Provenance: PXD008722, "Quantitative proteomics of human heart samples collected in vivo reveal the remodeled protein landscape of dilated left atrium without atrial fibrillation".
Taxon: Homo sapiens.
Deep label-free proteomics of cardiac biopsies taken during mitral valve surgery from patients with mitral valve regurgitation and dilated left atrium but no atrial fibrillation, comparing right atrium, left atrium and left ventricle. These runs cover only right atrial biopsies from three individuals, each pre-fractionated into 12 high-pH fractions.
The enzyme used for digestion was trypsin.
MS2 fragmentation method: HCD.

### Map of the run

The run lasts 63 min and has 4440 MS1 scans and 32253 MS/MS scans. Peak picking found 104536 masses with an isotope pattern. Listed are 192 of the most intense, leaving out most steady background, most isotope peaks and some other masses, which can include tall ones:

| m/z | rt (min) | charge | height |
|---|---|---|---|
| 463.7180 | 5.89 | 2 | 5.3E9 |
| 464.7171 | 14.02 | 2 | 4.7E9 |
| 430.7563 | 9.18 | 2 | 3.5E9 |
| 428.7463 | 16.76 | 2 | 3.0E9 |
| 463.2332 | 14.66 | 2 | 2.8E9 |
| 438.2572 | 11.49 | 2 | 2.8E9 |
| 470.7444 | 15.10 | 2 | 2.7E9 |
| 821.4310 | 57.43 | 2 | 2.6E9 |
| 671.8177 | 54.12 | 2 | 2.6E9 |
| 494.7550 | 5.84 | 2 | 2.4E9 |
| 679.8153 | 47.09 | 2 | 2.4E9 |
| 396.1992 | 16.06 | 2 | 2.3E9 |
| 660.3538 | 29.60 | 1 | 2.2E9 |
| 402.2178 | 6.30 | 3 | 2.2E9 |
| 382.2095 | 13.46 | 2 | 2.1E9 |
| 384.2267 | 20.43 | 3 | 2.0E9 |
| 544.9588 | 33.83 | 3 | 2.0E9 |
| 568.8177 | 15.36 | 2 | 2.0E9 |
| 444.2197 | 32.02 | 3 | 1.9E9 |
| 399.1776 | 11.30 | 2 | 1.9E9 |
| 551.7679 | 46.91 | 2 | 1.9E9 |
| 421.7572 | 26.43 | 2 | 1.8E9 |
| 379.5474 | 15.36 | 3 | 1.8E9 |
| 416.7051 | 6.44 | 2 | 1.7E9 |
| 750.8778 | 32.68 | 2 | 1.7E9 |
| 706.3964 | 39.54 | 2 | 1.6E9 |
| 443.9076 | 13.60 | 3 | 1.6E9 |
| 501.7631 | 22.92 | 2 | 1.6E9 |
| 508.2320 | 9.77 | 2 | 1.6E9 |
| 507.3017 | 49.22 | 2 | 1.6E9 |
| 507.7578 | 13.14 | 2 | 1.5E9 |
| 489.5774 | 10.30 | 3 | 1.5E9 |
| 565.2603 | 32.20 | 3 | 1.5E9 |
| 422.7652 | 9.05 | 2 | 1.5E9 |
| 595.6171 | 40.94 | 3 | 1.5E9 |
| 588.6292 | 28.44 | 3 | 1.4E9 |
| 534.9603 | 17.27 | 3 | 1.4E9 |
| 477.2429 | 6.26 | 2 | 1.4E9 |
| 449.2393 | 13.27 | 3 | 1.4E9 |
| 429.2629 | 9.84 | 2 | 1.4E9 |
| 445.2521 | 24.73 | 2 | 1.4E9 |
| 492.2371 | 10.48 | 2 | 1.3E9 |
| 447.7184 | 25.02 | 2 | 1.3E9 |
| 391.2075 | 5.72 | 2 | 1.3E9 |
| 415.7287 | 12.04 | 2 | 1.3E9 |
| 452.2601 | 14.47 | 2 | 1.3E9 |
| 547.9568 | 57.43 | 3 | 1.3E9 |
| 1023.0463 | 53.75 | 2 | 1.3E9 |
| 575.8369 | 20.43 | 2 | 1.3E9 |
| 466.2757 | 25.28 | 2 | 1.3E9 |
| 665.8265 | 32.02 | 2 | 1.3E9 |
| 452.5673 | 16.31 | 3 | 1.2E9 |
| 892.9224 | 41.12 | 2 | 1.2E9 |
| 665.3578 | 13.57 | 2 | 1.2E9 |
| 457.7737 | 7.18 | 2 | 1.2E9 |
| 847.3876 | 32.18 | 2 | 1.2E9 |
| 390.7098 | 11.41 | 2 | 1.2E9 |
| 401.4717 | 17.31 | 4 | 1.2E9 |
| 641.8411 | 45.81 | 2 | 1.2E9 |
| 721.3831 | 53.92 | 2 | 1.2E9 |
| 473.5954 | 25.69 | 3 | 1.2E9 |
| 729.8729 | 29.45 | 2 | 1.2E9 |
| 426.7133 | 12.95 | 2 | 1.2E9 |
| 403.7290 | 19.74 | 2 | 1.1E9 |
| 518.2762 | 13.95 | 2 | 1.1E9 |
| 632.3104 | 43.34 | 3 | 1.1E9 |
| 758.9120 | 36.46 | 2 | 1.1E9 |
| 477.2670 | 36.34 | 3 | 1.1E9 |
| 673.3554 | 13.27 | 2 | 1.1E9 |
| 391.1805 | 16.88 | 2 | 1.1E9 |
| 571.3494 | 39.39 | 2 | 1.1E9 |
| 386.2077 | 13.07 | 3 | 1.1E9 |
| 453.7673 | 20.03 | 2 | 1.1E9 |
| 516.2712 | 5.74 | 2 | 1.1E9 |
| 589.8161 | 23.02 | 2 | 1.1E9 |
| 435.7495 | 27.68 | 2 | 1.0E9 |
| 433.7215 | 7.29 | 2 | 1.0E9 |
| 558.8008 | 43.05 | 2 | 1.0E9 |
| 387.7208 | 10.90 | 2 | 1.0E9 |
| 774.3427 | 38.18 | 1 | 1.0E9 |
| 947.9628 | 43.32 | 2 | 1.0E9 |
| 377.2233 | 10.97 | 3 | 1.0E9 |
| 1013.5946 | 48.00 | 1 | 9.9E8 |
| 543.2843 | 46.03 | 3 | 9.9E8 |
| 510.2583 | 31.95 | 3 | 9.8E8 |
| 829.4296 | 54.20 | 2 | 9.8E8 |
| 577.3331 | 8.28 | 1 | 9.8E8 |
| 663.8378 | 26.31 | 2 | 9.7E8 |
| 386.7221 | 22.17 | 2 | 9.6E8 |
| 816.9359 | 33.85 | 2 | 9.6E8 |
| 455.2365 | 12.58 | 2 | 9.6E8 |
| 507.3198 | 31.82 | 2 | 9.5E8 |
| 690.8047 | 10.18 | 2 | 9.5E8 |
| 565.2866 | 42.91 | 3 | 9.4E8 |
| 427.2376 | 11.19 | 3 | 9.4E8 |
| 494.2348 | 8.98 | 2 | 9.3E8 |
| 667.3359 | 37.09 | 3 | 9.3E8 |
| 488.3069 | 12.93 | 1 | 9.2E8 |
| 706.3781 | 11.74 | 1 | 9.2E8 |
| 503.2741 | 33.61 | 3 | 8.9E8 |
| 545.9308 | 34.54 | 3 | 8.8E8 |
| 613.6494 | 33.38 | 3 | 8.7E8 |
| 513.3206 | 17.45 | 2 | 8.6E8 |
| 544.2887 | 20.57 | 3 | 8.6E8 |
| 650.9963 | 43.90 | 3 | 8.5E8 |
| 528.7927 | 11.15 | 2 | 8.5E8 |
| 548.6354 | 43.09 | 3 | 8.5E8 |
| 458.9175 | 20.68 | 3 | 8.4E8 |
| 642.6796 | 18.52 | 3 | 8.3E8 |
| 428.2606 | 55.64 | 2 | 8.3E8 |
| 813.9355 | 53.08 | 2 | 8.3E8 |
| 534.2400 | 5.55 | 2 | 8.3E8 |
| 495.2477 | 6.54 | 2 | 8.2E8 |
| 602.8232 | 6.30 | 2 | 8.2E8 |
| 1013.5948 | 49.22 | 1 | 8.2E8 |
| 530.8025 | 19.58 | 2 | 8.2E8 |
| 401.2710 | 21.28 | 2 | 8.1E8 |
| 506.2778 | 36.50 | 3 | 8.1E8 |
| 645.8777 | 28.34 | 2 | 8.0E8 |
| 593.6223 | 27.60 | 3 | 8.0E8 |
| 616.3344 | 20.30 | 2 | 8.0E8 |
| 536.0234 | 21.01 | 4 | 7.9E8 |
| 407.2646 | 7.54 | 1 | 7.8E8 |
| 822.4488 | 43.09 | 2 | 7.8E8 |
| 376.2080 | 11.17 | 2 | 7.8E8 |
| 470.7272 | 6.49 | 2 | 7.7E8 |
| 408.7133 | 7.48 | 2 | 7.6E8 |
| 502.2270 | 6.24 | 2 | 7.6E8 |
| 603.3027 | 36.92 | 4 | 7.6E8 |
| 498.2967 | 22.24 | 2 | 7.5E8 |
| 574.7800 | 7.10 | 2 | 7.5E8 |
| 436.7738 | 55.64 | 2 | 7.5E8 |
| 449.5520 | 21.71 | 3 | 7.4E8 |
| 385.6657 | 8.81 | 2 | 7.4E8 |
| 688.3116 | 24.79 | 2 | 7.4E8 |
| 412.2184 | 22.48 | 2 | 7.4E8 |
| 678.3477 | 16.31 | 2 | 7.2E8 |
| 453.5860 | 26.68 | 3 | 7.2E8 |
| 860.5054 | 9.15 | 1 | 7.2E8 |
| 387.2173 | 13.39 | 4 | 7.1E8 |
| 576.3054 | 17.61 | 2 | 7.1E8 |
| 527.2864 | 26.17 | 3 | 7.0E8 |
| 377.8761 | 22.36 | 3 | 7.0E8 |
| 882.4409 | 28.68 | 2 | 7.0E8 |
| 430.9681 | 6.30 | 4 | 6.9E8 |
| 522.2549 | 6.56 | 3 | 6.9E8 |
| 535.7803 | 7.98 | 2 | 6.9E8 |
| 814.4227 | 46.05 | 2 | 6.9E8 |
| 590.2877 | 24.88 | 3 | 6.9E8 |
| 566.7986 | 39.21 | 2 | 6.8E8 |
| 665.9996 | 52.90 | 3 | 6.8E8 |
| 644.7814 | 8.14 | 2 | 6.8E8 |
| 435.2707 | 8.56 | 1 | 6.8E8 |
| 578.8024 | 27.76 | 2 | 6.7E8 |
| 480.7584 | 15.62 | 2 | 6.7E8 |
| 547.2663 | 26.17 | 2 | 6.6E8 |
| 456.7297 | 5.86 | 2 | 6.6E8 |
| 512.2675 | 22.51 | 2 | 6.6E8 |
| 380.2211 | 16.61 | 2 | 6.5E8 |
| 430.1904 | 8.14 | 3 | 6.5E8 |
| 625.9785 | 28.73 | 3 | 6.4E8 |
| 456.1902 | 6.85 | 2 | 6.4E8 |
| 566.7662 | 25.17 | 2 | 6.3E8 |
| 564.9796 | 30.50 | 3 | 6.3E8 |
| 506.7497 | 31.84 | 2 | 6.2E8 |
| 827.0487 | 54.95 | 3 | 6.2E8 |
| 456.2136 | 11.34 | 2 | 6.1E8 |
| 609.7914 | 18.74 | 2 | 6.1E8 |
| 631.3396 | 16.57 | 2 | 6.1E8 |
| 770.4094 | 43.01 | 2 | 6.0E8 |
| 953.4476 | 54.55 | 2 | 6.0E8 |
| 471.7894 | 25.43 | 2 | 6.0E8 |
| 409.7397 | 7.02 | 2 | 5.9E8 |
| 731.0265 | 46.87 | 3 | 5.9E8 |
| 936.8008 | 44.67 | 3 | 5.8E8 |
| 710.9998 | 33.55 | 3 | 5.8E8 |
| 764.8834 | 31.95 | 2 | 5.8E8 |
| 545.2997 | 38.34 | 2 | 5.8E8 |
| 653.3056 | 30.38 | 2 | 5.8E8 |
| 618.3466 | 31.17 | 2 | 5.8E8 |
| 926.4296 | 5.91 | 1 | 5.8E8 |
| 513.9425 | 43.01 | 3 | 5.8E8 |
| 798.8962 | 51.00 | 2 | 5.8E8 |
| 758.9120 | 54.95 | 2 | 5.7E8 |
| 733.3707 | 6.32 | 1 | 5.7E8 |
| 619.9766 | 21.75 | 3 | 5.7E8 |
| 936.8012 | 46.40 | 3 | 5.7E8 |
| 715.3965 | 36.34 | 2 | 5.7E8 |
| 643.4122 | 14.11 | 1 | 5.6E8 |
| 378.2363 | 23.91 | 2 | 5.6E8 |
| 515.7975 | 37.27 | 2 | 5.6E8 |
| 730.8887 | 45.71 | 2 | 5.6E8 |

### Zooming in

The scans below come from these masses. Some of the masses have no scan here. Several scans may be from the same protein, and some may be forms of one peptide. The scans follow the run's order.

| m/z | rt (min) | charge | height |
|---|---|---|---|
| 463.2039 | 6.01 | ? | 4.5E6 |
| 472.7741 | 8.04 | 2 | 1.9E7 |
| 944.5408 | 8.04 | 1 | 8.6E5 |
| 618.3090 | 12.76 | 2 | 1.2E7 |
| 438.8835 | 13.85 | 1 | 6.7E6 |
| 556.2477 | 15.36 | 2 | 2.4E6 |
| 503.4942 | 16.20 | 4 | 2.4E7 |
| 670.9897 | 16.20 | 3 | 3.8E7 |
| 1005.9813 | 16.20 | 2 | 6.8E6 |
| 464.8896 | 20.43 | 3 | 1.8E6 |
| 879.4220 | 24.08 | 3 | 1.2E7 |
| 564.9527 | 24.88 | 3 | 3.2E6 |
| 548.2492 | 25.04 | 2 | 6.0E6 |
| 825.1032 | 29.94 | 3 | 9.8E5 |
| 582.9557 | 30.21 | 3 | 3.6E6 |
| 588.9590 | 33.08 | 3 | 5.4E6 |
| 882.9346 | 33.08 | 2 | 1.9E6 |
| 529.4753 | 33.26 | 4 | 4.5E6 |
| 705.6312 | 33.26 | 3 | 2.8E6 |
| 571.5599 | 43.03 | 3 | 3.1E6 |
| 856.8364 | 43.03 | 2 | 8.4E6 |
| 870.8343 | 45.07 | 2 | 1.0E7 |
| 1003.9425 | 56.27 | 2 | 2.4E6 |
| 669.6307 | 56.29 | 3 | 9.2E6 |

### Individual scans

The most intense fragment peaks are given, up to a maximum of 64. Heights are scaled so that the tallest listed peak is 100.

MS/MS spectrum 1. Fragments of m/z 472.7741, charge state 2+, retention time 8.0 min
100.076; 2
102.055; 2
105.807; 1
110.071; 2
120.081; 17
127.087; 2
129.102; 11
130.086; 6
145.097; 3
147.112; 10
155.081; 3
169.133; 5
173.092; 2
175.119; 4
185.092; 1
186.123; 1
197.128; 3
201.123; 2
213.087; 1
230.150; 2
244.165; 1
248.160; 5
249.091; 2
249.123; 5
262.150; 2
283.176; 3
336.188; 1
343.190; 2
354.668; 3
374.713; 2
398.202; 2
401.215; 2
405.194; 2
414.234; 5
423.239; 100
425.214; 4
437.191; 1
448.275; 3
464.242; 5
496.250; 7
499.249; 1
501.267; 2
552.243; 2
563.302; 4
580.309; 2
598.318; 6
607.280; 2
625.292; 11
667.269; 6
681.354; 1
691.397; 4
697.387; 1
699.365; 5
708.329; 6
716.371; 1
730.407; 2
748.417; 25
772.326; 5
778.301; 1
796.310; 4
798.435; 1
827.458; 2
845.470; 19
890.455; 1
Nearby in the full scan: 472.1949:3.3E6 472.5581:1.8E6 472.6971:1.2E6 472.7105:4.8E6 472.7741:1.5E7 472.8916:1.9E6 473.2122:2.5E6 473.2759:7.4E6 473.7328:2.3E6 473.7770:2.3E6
Peak annotations: int(PG-CO) = 127.087 | y1-H2O+ = 129.102 | y1-NH3+ = 130.086 | y1+ = 147.112 | int(PG) = 155.081 | a2+ = 169.133 | int(GK) = 186.123 | b2+ = 197.128 | int(TV) = 201.123 | y2-H2O+ = 230.150 | y2+ = 248.160 | int(PGK) = 283.176 | y7++ = 374.713 | int(PGKD) = 398.202 | y8-H2O++ = 414.234 | y8++ = 423.239 | y4+ = 448.275 | int(PGKDT) = 499.249 | y5+ = 563.302 | b6-H2O+ = 580.309 | b6+ = 598.318 | y6+ = 691.397 | b7+ = 697.387 | y7-H2O+ = 730.407 | y7+ = 748.417 | b8+ = 798.435 | y8-H2O+ = 827.458 | y8+ = 845.470
Top candidate: VPGKDTVTK (secure)
Source protein: Trifunctional enzyme subunit beta, mitochondrial (HADHB, P55084)

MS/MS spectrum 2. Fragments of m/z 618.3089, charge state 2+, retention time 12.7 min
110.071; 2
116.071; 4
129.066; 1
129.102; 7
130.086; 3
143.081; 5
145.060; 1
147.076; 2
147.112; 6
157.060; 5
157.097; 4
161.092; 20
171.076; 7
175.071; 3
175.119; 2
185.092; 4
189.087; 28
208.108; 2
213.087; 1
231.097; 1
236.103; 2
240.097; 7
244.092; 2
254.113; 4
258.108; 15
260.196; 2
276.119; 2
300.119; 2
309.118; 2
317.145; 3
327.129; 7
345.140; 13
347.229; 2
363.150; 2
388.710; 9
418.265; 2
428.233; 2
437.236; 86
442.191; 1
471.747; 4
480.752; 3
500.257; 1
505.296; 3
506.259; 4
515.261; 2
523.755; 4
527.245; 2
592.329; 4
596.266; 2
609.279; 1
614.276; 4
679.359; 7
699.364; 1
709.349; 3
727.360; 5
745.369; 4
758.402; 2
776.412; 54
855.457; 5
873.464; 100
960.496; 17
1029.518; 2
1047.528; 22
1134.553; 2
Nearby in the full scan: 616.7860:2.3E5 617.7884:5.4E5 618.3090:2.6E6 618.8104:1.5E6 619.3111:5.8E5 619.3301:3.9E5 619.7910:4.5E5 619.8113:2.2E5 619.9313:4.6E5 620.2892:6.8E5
Peak annotations: y1-H2O+ = 129.102 | y1-NH3+ = 130.086 | int(SS-CO) = 147.076 | y1+ = 147.112 | int(SS-H2O) = 157.060 | int(SP-CO) = 157.097 | a2+ = 161.092 | b2-H2O+ = 171.076 | int(SS) = 175.071 | int(SP) = 185.092 | b2+ = 189.087 | b3-H2O+ = 258.108 | y2+ = 260.196 | b3+ = 276.119 | b4-H2O+ = 345.140 | y3+ = 347.229 | b4+ = 363.150 | y8++ = 388.710 | y4+ = 418.265 | y9-H2O++ = 428.233 | y9++ = 437.236 | b5-H2O+ = 442.191 | y10-H2O++ = 471.747 | y10++ = 480.752 | y5+ = 505.296 | y11-H2O++ = 515.261 | int(PPSSSA) = 527.245 | y6+ = 592.329 | y7+ = 679.359 | y8-H2O+ = 758.402 | y8+ = 776.412 | y9-H2O+ = 855.457 | y9+ = 873.464 | y10+ = 960.496 | y11-H2O+ = 1029.518 | y11+ = 1047.528 | y12+ = 1134.553
Top candidate: TSSSPPSSSASLK (secure)
Source protein: Muscular LMNA-interacting protein (MLIP, Q5VWP3)

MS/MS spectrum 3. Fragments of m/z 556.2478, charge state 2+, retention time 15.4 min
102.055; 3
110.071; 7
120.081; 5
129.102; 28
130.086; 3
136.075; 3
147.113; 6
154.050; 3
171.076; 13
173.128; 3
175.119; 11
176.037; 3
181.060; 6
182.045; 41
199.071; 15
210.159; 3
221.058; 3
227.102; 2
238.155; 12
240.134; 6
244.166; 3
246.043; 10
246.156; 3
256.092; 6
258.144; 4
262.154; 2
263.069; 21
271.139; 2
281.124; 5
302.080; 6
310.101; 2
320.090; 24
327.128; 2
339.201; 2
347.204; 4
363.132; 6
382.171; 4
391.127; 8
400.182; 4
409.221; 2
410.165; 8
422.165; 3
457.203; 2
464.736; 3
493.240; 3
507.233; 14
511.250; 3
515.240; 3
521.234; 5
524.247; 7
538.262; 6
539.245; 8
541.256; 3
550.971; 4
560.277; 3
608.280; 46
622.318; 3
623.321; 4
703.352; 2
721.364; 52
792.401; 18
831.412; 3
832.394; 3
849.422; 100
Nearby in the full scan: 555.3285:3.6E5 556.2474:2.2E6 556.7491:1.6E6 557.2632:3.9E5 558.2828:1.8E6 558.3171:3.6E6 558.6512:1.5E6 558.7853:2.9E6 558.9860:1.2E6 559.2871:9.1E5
Peak annotations: y1+ = 175.119 | b2-CH4SO+ = 199.071 | y2+ = 246.156 | b3-CH4SO+ = 256.092 | b2+ = 263.069 | b3-H2O+ = 302.080 | b3+ = 320.090 | b4-CH4SO+ = 327.128 | y3+ = 347.204 | a4+ = 363.132 | b4+ = 391.127 | y4+ = 507.233 | parent-CH4SO++ = 524.247 | y5+ = 608.280 | y6-H2O+ = 703.352 | y6+ = 721.364 | y7+ = 792.401 | y8-H2O+ = 831.412 | y8-NH3+ = 832.394 | y8+ = 849.422
Top candidate: DM(ox)GALTC(cam)TAR (secure)
Source protein: Striated muscle preferentially expressed protein kinase (SPEG, Q15772)

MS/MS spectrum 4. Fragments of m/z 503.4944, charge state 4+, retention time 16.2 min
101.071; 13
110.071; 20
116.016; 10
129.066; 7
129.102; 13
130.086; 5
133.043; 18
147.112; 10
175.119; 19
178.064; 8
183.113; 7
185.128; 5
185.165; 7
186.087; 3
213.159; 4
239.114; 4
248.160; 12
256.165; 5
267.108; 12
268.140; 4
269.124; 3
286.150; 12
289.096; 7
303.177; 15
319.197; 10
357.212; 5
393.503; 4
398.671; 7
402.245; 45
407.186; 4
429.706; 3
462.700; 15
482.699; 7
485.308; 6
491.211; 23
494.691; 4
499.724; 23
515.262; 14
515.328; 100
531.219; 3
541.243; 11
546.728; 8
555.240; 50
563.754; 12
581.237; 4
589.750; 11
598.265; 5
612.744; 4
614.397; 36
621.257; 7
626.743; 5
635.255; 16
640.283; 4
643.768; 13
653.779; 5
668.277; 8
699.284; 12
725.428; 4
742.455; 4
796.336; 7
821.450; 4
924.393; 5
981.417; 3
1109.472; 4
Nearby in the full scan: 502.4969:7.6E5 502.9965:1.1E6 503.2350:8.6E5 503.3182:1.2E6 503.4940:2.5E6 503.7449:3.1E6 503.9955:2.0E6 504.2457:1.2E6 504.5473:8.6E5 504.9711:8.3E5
Peak annotations: imm. Q = 101.071 | imm. H = 110.071 | imm. C(cam) = 133.043 | y1+ = 175.119 | int(VL-CO) = 185.165 | int(QG) = 186.087 | int(VL) = 213.159 | a2+ = 239.114 | b2+ = 267.108 | y2-NH3+ = 286.150 | int(QC(cam)) = 289.096 | y2+ = 303.177 | b6++ = 398.671 | y3+ = 402.245 | b7++ = 462.700 | b8-NH3++ = 482.699 | b8++ = 491.211 | y4+ = 515.328 | b4+ = 531.219 | b9-NH3++ = 546.728 | b9++ = 555.240 | y5+ = 614.397 | b10-NH3++ = 626.743 | b10++ = 635.255 | a5+ = 640.283 | b5+ = 668.277 | b11++ = 699.284 | y6-NH3+ = 725.428 | y6+ = 742.455 | b6+ = 796.336 | b7+ = 924.393 | b8+ = 981.417 | b9+ = 1109.472
Top candidate: HETYHQQGQC(cam)QVLVQR (secure)
Source protein: Telethonin (TCAP, O15273)

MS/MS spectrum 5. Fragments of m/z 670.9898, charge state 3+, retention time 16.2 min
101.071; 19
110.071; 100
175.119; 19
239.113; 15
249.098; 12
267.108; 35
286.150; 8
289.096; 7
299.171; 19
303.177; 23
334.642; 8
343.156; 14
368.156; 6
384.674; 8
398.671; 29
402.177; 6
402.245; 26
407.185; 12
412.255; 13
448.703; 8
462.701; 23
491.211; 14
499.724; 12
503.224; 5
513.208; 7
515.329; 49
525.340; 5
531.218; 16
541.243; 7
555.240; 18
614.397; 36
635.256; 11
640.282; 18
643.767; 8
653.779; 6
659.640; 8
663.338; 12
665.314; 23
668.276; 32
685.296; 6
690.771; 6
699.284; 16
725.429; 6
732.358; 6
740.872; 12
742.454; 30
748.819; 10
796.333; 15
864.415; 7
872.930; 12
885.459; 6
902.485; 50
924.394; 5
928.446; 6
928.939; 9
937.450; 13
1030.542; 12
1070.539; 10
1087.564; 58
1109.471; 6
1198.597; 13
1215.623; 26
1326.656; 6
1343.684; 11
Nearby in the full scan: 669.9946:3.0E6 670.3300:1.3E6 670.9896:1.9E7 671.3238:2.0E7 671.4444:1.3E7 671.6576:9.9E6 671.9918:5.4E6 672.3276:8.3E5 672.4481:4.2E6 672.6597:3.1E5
The same neutral mass as scan 4, at another charge and at about the same time. The peaks in common include that scan's b10++, b11++, y1+, y2+, y3+, y4+, y5+ and y6+.
Peak annotations: imm. Q = 101.071 | imm. H = 110.071 | y1+ = 175.119 | a2+ = 239.113 | b2-H2O+ = 249.098 | b2+ = 267.108 | y2-NH3+ = 286.150 | int(QC(cam)) = 289.096 | y2+ = 303.177 | b5++ = 334.642 | b3+ = 368.156 | b6++ = 398.671 | int(TYH) = 402.177 | y3+ = 402.245 | b7++ = 462.701 | b8++ = 491.211 | a4+ = 503.224 | b4-H2O+ = 513.208 | y4+ = 515.329 | b4+ = 531.218 | b9++ = 555.240 | y5+ = 614.397 | b10++ = 635.256 | a5+ = 640.282 | parent-NH3+++ = 665.314 | b5+ = 668.276 | b11-NH3++ = 690.771 | b11++ = 699.284 | y6-NH3+ = 725.429 | y12-NH3++ = 732.358 | y12++ = 740.872 | y6+ = 742.454 | b12++ = 748.819 | b6+ = 796.333 | y14-NH3++ = 864.415 | y14++ = 872.930 | y7-NH3+ = 885.459 | y7+ = 902.485 | b7+ = 924.394 | y15-H2O++ = 928.446 | y15-NH3++ = 928.939 | y15++ = 937.450 | y8+ = 1030.542 | y9-NH3+ = 1070.539 | y9+ = 1087.564 | b9+ = 1109.471 | y10-NH3+ = 1198.597 | y10+ = 1215.623 | y11-NH3+ = 1326.656 | y11+ = 1343.684
Top candidate: HETYHQQGQC(cam)QVLVQR (secure)
Source protein: Telethonin (TCAP, O15273)

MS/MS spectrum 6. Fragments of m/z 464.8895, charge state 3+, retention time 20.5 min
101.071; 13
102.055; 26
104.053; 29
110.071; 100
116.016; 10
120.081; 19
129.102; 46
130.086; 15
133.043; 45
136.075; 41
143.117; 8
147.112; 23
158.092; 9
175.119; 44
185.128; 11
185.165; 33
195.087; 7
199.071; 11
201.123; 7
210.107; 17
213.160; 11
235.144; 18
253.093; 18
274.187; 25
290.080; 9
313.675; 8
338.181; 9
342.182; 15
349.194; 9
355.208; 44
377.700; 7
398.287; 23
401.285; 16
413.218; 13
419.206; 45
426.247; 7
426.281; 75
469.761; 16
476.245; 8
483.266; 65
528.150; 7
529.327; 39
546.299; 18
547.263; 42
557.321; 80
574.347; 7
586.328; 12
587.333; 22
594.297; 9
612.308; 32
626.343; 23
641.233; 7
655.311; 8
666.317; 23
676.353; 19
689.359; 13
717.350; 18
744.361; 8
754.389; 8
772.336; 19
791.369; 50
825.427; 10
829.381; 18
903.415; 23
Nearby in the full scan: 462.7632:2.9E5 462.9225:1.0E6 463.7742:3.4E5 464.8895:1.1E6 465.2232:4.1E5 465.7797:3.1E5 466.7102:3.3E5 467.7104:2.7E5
Peak annotations: imm. E = 102.055 | imm. M = 104.053 | b2-NH3++ = 120.081 | imm. C(cam) = 133.043 | y1-NH3+ = 158.092 | y1+ = 175.119 | y3++ = 210.107 | y3-CH4SO+ = 355.208 | a4+ = 398.287 | y3+ = 419.206 | y4-CH4SO+ = 426.247 | b4+ = 426.281 | y5-CH4SO+ = 483.266 | a5+ = 529.327 | y5+ = 547.263 | b5+ = 557.321 | y6-CH4SO+ = 612.308 | a6+ = 689.359 | b6+ = 717.350 | y7-CH4SO+ = 772.336 | b8+ = 903.415
Top candidate: RVGLMC(cam)EGAPM(ox)R (secure)
Source protein: Aminomethyltransferase, mitochondrial (AMT, P48728)

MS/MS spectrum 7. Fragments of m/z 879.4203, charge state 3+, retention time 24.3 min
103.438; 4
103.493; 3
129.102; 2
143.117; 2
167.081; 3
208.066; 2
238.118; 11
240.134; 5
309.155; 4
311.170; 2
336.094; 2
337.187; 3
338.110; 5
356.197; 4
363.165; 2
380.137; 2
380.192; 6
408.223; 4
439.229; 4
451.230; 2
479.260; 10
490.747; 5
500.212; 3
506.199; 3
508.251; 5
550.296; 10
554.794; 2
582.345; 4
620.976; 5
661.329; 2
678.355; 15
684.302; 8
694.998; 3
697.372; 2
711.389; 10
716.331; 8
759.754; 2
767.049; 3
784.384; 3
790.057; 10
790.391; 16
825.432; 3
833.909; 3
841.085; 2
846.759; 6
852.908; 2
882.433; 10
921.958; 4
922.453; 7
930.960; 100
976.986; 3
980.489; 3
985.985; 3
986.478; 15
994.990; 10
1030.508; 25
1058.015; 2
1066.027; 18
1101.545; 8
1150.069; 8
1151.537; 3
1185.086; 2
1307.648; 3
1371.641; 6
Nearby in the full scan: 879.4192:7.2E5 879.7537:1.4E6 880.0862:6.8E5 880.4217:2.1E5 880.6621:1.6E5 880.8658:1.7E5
Peak annotations: a2+ = 143.117 | b3-H3PO4+ = 240.134 | int(PAAA) = 311.170 | int(S(ph)PA) = 336.094 | b4-H3PO4+ = 337.187 | b3+ = 338.110 | y6++ = 356.197 | b5-H3PO4+ = 408.223 | int(PAAAQ) = 439.229 | b6-H3PO4+ = 479.260 | y9++ = 490.747 | b5+ = 506.199 | b7-H3PO4+ = 550.296 | y10++ = 554.794 | y5+ = 582.345 | b8-H3PO4+ = 678.355 | y6+ = 711.389 | y23+++ = 767.049 | y15++ = 790.391 | y16++ = 833.909 | parent-H3PO4+++ = 846.759 | y17++ = 882.433 | y18-H2O++ = 921.958 | y18-NH3++ = 922.453 | y18++ = 930.960 | y9+ = 980.489 | y19-H2O++ = 985.985 | y19-NH3++ = 986.478 | y19++ = 994.990 | y20++ = 1030.508 | y21++ = 1066.027 | y22++ = 1101.545 | y23++ = 1150.069
Top candidate: AVS(ph)PAAAQPPSPSSAEKPGDEPGRPR (probable)
Source protein: Striated muscle preferentially expressed protein kinase (SPEG, Q15772)

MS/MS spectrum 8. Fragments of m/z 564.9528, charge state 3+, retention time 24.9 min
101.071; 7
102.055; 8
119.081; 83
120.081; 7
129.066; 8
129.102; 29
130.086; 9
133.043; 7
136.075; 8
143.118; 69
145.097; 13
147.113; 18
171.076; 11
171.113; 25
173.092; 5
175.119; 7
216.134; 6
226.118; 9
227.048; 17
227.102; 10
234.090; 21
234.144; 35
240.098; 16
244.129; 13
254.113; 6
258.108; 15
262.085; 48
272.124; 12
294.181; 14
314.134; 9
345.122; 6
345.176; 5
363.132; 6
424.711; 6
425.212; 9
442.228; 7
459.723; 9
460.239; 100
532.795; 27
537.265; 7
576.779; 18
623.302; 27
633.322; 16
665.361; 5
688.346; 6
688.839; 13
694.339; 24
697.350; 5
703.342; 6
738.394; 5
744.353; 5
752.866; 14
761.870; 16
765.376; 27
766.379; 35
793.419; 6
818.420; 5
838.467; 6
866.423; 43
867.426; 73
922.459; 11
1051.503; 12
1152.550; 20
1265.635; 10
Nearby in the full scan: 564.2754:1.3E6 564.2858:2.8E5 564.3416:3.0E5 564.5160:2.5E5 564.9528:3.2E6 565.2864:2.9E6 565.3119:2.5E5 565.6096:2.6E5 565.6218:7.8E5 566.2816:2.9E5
Peak annotations: imm. Q = 101.071 | imm. E = 102.055 | imm. F = 120.081 | y1-H2O+ = 129.102 | y1-NH3+ = 130.086 | a2+ = 143.118 | y1+ = 147.113 | b2+ = 171.113 | y2+ = 294.181 | y4+ = 537.265 | y9++ = 576.779 | y10++ = 633.322 | y5+ = 665.361 | y11-H2O++ = 688.346 | y11-NH3++ = 688.839 | y11++ = 697.350 | y12-H2O++ = 752.866 | y12++ = 761.870 | y6+ = 793.419 | y7+ = 922.459 | y8+ = 1051.503 | y9+ = 1152.550 | y10+ = 1265.635
Top candidate: AVEQLTEEQKNEFK (secure)
Source protein: Troponin C, slow skeletal and cardiac muscles (TNNC1, P63316)

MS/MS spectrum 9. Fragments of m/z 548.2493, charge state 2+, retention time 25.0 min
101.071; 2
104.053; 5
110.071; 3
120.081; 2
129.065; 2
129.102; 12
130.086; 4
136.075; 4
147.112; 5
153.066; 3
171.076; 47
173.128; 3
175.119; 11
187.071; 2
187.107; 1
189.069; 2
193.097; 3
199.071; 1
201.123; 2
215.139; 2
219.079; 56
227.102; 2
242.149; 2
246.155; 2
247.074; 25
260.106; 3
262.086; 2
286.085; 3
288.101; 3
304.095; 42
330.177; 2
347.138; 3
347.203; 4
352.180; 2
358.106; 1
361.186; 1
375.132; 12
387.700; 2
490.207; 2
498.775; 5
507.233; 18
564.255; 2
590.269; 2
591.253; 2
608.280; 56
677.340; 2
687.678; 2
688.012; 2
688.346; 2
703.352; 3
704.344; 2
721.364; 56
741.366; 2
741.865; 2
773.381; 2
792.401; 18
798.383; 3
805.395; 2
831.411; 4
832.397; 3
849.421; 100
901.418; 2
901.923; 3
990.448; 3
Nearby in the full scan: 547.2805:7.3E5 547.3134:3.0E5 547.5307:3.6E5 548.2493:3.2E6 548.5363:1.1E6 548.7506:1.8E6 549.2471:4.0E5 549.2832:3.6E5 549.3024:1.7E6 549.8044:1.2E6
Against scan 3, the neutral mass is about 16.00 Da lighter. The peaks in common include that scan's y1+, y2+, y3+, y4+, y5+, y6+, y7+ and y8+. Moved by the same mass: scan 3's b2+ to 247.074, b3+ to 304.095, b4+ to 375.132.
Peak annotations: int(GA-CO) = 101.071 | imm. M = 104.053 | int(GA) = 129.065 | y1+ = 175.119 | int(MG) = 189.069 | int(LT) = 215.139 | a2+ = 219.079 | int(GAL) = 242.149 | y2+ = 246.155 | b2+ = 247.074 | int(MGA) = 260.106 | int(TC(cam)) = 262.086 | b3-H2O+ = 286.085 | b3+ = 304.095 | y3-NH3+ = 330.177 | a4+ = 347.138 | y3+ = 347.203 | y6-H2O++ = 352.180 | y6++ = 361.186 | b4+ = 375.132 | y7-H2O++ = 387.700 | y4-NH3+ = 490.207 | y4+ = 507.233 | y5-H2O+ = 590.269 | y5-NH3+ = 591.253 | y5+ = 608.280 | y6-H2O+ = 703.352 | y6-NH3+ = 704.344 | y6+ = 721.364 | y7+ = 792.401 | y8-H2O+ = 831.411 | y8-NH3+ = 832.397 | y8+ = 849.421
Top candidate: DMGALTC(cam)TAR (secure)
Source protein: Striated muscle preferentially expressed protein kinase (SPEG, Q15772)

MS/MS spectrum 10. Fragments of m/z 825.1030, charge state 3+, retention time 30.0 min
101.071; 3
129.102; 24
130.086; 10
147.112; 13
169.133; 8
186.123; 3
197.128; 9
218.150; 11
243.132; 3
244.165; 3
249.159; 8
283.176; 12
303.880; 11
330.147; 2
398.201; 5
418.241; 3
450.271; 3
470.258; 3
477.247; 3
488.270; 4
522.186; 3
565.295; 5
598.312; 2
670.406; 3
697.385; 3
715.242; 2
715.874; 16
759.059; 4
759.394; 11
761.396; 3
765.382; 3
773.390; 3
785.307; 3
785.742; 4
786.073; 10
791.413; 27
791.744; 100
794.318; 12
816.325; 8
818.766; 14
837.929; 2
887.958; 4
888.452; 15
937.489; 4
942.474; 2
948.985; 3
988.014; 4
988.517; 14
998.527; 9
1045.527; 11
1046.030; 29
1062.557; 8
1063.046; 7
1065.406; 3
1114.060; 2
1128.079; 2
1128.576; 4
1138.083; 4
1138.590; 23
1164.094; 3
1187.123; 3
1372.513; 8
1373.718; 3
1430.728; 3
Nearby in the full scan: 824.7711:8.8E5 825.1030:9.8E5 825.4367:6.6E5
Peak annotations: imm. Q = 101.071 | y1-H2O+ = 129.102 | y1-NH3+ = 130.086 | y1+ = 147.112 | a2+ = 169.133 | b2+ = 197.128 | y2+ = 218.150 | int(PGK) = 283.176 | int(PGKD) = 398.201 | y4+ = 477.247 | b6+ = 598.312 | b7+ = 697.385 | y13++ = 715.874 | y21+++ = 759.059 | y21+++ isotope = 759.394 | y14++ = 773.390 | y22+++ = 791.413 | y22+++ isotope = 791.744 | parent-NH3+++ = 818.766 | y16++ = 887.958 | y16++ isotope = 888.452 | y17++ = 937.489 | y18++ = 988.014 | y18++ isotope = 988.517 | y19++ = 1045.527 | y19++ isotope = 1046.030 | y10-H2O+ = 1128.576 | y21++ = 1138.083 | y21++ isotope = 1138.590 | y13+ = 1430.728
Top candidate: VPGKDTVTKDNGIRPSSLEQMAK with an M+2 precursor (probable)
Source protein: Trifunctional enzyme subunit beta, mitochondrial (HADHB, P55084)

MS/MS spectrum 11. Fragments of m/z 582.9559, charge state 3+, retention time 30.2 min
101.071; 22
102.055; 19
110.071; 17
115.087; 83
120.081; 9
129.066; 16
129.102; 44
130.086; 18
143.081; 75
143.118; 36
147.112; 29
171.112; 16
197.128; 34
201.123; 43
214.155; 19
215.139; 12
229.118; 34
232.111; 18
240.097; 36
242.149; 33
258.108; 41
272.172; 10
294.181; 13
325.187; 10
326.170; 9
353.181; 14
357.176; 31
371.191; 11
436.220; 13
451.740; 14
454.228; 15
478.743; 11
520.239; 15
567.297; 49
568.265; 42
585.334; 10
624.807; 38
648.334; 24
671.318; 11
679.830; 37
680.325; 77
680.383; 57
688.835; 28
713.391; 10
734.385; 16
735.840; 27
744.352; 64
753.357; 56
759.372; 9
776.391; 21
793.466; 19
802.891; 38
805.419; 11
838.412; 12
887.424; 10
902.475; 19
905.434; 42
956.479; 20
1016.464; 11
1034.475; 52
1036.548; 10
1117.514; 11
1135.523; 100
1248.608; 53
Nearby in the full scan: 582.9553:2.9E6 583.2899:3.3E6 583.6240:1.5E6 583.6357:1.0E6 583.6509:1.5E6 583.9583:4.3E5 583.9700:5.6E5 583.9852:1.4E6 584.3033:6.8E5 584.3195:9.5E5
Peak annotations: imm. Q = 101.071 | imm. E = 102.055 | a2+ = 115.087 | imm. F = 120.081 | y1-H2O+ = 129.102 | y1-NH3+ = 130.086 | b2+ = 143.081 | int(AV-CO) = 143.118 | y1+ = 147.112 | int(AV) = 171.112 | int(LT-H2O) = 197.128 | int(VE-CO) = 201.123 | a3+ = 214.155 | int(LT) = 215.139 | int(VE) = 229.118 | int(EQ-H2O) = 240.097 | b3+ = 242.149 | int(EQ) = 258.108 | y2+ = 294.181 | b4-H2O+ = 353.181 | int(VEQ) = 357.176 | b4+ = 371.191 | y4+ = 520.239 | y9++ = 568.265 | y10++ = 624.807 | y5+ = 648.334 | y11-H2O++ = 679.830 | y11-NH3++ = 680.325 | y11++ = 688.835 | y12-H2O++ = 744.352 | y12++ = 753.357 | y6-NH3+ = 759.372 | y6+ = 776.391 | y13++ = 802.891 | y14++ = 838.412 | y7-H2O+ = 887.424 | y7+ = 905.434 | y8-H2O+ = 1016.464 | y8+ = 1034.475 | y9-H2O+ = 1117.514 | y9+ = 1135.523 | y10+ = 1248.608
Top candidate: AAVEQLTEEQKN(-nh3)EFK (favoured)
Source protein: Troponin C, slow skeletal and cardiac muscles (TNNC1, P63316), if the peptide is right

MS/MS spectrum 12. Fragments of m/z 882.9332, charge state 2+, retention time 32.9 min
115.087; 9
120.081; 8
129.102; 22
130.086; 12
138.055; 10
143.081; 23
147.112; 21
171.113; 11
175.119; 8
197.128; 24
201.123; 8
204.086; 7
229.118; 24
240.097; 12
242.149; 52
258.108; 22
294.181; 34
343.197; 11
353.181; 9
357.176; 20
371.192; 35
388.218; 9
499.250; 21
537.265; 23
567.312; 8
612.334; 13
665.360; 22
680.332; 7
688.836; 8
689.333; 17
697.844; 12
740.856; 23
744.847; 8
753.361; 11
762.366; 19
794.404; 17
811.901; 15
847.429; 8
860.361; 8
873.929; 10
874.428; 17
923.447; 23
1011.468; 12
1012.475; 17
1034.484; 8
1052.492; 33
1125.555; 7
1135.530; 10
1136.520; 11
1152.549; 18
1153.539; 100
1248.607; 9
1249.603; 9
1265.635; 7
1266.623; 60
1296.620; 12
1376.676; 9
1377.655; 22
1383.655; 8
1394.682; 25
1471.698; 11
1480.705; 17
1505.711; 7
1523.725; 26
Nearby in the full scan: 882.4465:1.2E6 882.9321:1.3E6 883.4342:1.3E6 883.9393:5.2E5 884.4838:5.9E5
Compared with scan 8, the neutral mass is about 72.02 Da heavier. Recurring here: scan 8's y1+, y2+, y4+ and y5+.
Peak annotations: a2+ = 115.087 | imm. F = 120.081 | y1-H2O+ = 129.102 | y1-NH3+ = 130.086 | b2+ = 143.081 | y1+ = 147.112 | int(AV) = 171.113 | int(VE-CO) = 201.123 | int(VE) = 229.118 | int(EQ-H2O) = 240.097 | b3+ = 242.149 | int(EQ) = 258.108 | y2+ = 294.181 | a4+ = 343.197 | b4-H2O+ = 353.181 | int(VEQ) = 357.176 | b4+ = 371.192 | b5+ = 499.250 | y4+ = 537.265 | b6+ = 612.334 | y5+ = 665.360 | y11-H2O++ = 688.836 | y11-NH3++ = 689.333 | y11++ = 697.844 | y12-H2O++ = 753.361 | y12++ = 762.366 | y6+ = 794.404 | y13++ = 811.901 | y14++ = 847.429 | parent-H2O++ = 873.929 | parent-NH3++ = 874.428 | y7+ = 923.447 | y8-H2O+ = 1034.484 | y8+ = 1052.492 | y9-H2O+ = 1135.530 | y9-NH3+ = 1136.520 | y9+ = 1153.539 | y10-H2O+ = 1248.607 | y10-NH3+ = 1249.603 | y10+ = 1266.623 | y11-H2O+ = 1376.676 | y11-NH3+ = 1377.655 | y11+ = 1394.682 | b13+ = 1471.698 | y12-H2O+ = 1505.711 | y12+ = 1523.725
Top candidate: AAVEQLTEEQ(deam)KNEFK (secure)
Source protein: Troponin C, slow skeletal and cardiac muscles (TNNC1, P63316)

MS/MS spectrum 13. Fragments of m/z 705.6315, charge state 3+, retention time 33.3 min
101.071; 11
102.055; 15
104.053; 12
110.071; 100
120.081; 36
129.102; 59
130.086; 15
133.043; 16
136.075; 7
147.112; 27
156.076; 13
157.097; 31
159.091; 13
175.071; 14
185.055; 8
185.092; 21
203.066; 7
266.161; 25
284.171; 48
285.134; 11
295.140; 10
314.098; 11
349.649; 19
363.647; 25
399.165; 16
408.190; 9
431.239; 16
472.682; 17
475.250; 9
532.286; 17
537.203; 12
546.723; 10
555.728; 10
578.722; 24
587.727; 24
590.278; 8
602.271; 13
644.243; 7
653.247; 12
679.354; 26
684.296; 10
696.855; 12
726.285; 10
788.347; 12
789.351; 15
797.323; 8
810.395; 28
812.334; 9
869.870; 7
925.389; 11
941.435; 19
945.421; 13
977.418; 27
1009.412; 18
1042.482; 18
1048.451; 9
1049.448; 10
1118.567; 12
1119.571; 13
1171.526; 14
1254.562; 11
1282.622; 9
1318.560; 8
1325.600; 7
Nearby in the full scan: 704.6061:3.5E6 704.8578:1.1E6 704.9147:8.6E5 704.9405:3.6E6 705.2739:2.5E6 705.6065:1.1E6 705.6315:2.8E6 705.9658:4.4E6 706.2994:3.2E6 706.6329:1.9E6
Peak annotations: imm. Q = 101.071 | imm. E = 102.055 | imm. M = 104.053 | imm. H = 110.071 | imm. F = 120.081 | y1-H2O+ = 129.102 | y1-NH3+ = 130.086 | y1+ = 147.112 | a2+ = 157.097 | b2+ = 185.092 | y2-H2O+ = 266.161 | y2+ = 284.171 | int(FH) = 285.134 | b3-H2O+ = 295.140 | b6++ = 363.647 | b7++ = 399.165 | y3+ = 431.239 | b8++ = 472.682 | y4+ = 532.286 | b9++ = 537.203 | b10-H2O++ = 578.722 | b10++ = 587.727 | b11-H2O++ = 644.243 | b11++ = 653.247 | y5+ = 679.354 | parent-CH4SO+++ = 684.296 | b6+ = 726.285 | b7+ = 797.323 | y6+ = 810.395 | y7+ = 941.435 | y16-CH4SO++ = 977.418 | y16++ = 1009.412 | y8+ = 1042.482 | y9+ = 1171.526 | y10-CH4SO+ = 1254.562 | y10+ = 1318.560 | y11-CH4SO+ = 1325.600
Top candidate: PSQM(ox)EHAM(ox)ETMMFTFHK (secure)
Source protein: Protein S100-A10 (S100A10, P60903)

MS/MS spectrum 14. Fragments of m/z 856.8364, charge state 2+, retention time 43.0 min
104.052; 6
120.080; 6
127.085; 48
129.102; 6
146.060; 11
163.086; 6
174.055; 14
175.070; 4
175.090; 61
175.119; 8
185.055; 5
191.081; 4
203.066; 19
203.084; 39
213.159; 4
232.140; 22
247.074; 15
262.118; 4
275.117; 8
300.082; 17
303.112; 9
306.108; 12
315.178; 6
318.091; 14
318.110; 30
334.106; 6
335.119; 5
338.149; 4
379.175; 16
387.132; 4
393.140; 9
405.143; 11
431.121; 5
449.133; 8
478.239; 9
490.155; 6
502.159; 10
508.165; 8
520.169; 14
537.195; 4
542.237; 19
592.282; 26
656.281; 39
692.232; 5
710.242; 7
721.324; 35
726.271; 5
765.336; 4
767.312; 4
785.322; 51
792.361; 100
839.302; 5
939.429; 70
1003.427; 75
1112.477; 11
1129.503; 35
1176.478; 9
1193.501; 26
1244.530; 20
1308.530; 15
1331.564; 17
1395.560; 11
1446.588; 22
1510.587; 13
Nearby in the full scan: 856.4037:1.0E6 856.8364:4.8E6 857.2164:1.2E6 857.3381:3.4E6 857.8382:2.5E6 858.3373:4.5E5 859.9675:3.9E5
Peak annotations: imm. M = 104.052 | imm. F = 120.080 | int(DS-CO) = 175.070 | a2+ = 175.090 | y1+ = 175.119 | int(DS-H2O) = 185.055 | int(DS) = 203.066 | b2+ = 203.084 | y2+ = 232.140 | int(MD) = 247.074 | int(DSD-H2O) = 300.082 | int(DW(kyn)) = 306.108 | y3-CH4SO+ = 315.178 | int(DSD) = 318.091 | b3+ = 318.110 | int(MDS) = 334.106 | int(W(kyn)F) = 338.149 | y3+ = 379.175 | b4-H2O+ = 387.132 | int(SDW(kyn)) = 393.140 | b4+ = 405.143 | int(MDSD) = 449.133 | y4-CH4SO+ = 478.239 | b5-H2O+ = 502.159 | int(DSDW(kyn)) = 508.165 | b5+ = 520.169 | y4+ = 542.237 | y5-CH4SO+ = 592.282 | y5+ = 656.281 | b6-H2O+ = 692.232 | b6+ = 710.242 | y6-CH4SO+ = 721.324 | y6-H2O+ = 767.312 | y6+ = 785.322 | y7-CH4SO+ = 792.361 | b7-H2O+ = 839.302 | y8-CH4SO+ = 939.429 | y8+ = 1003.427 | y9-CH4SO+ = 1129.503 | y9-NH3+ = 1176.478 | y9+ = 1193.501 | y10-CH4SO+ = 1244.530 | y10+ = 1308.530 | y11-CH4SO+ = 1331.564 | y11+ = 1395.560 | y12-CH4SO+ = 1446.588 | y12+ = 1510.587
Top candidate: AMDSDW(kyn)FAENYM(ox)GR (probable)
Source protein: Trifunctional enzyme subunit beta, mitochondrial (HADHB, P55084)

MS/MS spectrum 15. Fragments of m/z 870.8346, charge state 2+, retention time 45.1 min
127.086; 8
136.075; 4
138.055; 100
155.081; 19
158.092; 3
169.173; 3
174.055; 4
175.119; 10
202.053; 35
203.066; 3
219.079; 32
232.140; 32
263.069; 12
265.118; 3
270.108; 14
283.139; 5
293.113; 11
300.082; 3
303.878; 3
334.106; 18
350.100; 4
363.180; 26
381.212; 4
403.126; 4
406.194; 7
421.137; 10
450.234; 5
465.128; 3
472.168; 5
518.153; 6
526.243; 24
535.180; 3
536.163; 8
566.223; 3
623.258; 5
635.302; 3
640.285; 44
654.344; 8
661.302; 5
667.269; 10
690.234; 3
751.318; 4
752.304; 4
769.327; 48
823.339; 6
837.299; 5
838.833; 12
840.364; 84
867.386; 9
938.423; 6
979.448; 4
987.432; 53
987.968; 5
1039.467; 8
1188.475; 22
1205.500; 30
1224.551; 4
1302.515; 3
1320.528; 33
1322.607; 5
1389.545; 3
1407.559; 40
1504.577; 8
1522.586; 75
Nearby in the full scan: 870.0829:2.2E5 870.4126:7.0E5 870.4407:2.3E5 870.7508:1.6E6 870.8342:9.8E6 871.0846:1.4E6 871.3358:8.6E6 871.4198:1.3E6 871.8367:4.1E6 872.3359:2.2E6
Peak annotations: imm. Y = 136.075 | b2-CH4SO+ = 155.081 | y1-NH3+ = 158.092 | y1+ = 175.119 | int(DS) = 203.066 | b2+ = 219.079 | y2+ = 232.140 | int(M(ox)D) = 263.069 | b3-CH4SO+ = 270.108 | b3+ = 334.106 | int(M(ox)DS) = 350.100 | y3+ = 363.180 | b4-H2O+ = 403.126 | b4+ = 421.137 | int(M(ox)DSD) = 465.128 | b5-CH4SO+ = 472.168 | b5-H2O+ = 518.153 | y4+ = 526.243 | b5+ = 536.163 | int(W(diox)FAE) = 566.223 | y5-NH3+ = 623.258 | y5+ = 640.285 | b6-CH4SO+ = 690.234 | y6-H2O+ = 751.318 | y6-NH3+ = 752.304 | y6+ = 769.327 | y7-NH3+ = 823.339 | b7-CH4SO+ = 837.299 | parent-CH4SO++ = 838.833 | y7+ = 840.364 | y8+ = 987.432 | y9-NH3+ = 1188.475 | y9+ = 1205.500 | y10-H2O+ = 1302.515 | y10+ = 1320.528 | y11-H2O+ = 1389.545 | y11+ = 1407.559 | y12-H2O+ = 1504.577 | y12+ = 1522.586
Top candidate: AM(ox)DSDW(diox)FAENYMGR (probable)
Source protein: Trifunctional enzyme subunit beta, mitochondrial (HADHB, P55084)

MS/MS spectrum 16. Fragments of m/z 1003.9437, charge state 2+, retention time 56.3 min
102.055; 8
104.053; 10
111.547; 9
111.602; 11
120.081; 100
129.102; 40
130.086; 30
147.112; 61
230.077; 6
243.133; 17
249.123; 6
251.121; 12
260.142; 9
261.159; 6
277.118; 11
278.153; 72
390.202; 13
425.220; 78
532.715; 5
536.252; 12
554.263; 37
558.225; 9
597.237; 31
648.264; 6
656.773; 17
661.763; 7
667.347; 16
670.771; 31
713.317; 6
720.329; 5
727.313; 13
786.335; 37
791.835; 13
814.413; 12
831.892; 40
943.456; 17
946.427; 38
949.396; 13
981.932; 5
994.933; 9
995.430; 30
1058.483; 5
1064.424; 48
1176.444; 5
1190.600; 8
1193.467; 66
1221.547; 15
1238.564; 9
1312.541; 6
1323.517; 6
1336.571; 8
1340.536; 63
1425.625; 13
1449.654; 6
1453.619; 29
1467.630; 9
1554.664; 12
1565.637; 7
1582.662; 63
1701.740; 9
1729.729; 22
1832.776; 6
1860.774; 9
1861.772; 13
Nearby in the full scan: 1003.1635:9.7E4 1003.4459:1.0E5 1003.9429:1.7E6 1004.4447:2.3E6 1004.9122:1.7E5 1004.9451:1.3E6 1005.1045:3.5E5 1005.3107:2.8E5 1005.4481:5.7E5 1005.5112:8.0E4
Peak annotations: imm. E = 102.055 | imm. M = 104.053 | imm. F = 120.081 | y1-H2O+ = 129.102 | y1-NH3+ = 130.086 | y1+ = 147.112 | b2+ = 230.077 | int(LE) = 243.133 | int(EF-CO) = 249.123 | y2-H2O+ = 260.142 | int(FL) = 261.159 | int(EF) = 277.118 | y2+ = 278.153 | int(EFL) = 390.202 | y3+ = 425.220 | b9++ = 532.715 | y4-H2O+ = 536.252 | y4+ = 554.263 | b5+ = 558.225 | b10++ = 597.237 | b11-H2O++ = 661.763 | y5+ = 667.347 | b11++ = 670.771 | b12++ = 727.313 | b7+ = 786.335 | b13++ = 791.835 | y6+ = 814.413 | y13++ = 831.892 | y7+ = 943.456 | y15++ = 946.427 | b8+ = 949.396 | parent-H2O++ = 994.933 | parent-NH3++ = 995.430 | y8+ = 1058.483 | b9+ = 1064.424 | b10-NH3+ = 1176.444 | b10+ = 1193.467 | y9+ = 1221.547 | a11+ = 1312.541 | b11-NH3+ = 1323.517 | y10+ = 1336.571 | b11+ = 1340.536 | a12+ = 1425.625 | y11+ = 1449.654 | b12+ = 1453.619 | a13+ = 1554.664 | b13-NH3+ = 1565.637 | b13+ = 1582.662 | a14+ = 1701.740 | b14+ = 1729.729 | a15+ = 1832.776 | b15+ = 1860.774 | b15+ isotope = 1861.772
Top candidate: N(deam)NDGRIDYDEFLEFMK (probable)
Source protein: Troponin C, slow skeletal and cardiac muscles (TNNC1, P63316)

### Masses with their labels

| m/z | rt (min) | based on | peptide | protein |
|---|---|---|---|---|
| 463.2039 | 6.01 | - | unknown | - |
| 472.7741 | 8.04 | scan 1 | VPGKDTVTK | HADHB |
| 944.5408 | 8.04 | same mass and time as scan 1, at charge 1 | VPGKDTVTK | HADHB |
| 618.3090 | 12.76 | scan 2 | TSSSPPSSSASLK | MLIP |
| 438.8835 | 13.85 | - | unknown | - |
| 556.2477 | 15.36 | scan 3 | DM(ox)GALTC(cam)TAR | SPEG |
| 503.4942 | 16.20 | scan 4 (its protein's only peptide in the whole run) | HETYHQQGQC(cam)QVLVQR | TCAP (rests on one peptide) |
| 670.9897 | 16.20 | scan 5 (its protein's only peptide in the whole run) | HETYHQQGQC(cam)QVLVQR | TCAP (rests on one peptide) |
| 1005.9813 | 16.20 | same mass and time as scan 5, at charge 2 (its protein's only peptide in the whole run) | HETYHQQGQC(cam)QVLVQR | TCAP (rests on one peptide) |
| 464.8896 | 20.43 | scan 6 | RVGLMC(cam)EGAPM(ox)R | AMT |
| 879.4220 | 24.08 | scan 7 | AVS(ph)PAAAQPPSPSSAEKPGDEPGRPR | SPEG |
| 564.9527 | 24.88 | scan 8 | AVEQLTEEQKNEFK | TNNC1 |
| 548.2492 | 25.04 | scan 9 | DMGALTC(cam)TAR | SPEG |
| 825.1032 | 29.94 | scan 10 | VPGKDTVTKDNGIRPSSLEQMAK with an M+2 precursor | HADHB |
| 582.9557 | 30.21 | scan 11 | AAVEQLTEEQKN(-nh3)EFK (uncertain) | TNNC1, if the peptide is right |
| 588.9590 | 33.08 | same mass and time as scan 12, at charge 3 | AAVEQLTEEQ(deam)KNEFK | TNNC1 |
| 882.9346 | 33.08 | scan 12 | AAVEQLTEEQ(deam)KNEFK | TNNC1 |
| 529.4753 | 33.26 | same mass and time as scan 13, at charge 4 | PSQM(ox)EHAM(ox)ETMMFTFHK | S100A10 |
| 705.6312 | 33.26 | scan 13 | PSQM(ox)EHAM(ox)ETMMFTFHK | S100A10 |
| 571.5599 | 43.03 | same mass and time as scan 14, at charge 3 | AMDSDW(kyn)FAENYM(ox)GR | HADHB |
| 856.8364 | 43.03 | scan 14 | AMDSDW(kyn)FAENYM(ox)GR | HADHB |
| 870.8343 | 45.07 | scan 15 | AM(ox)DSDW(diox)FAENYMGR | HADHB |
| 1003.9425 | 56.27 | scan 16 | N(deam)NDGRIDYDEFLEFMK | TNNC1 |
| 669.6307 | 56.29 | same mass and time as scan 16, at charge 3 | N(deam)NDGRIDYDEFLEFMK | TNNC1 |

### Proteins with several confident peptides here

- Scans 1, 10, 14 and 15: 3 peptides of Trifunctional enzyme subunit beta, mitochondrial (HADHB, P55084). These scans cover residues 269-291 and 392-405 of its 474 residues.
- Scans 3, 7 and 9: 2 peptides of Striated muscle preferentially expressed protein kinase (SPEG, Q15772). These scans cover residues 547-572 and 1458-1467 of its 3267 residues.
- Scans 8, 12 and 16: 3 peptides of Troponin C, slow skeletal and cardiac muscles (TNNC1, P63316). These scans cover residues 7-21 and 143-158 of its 161 residues. Scan 11 may belong here too.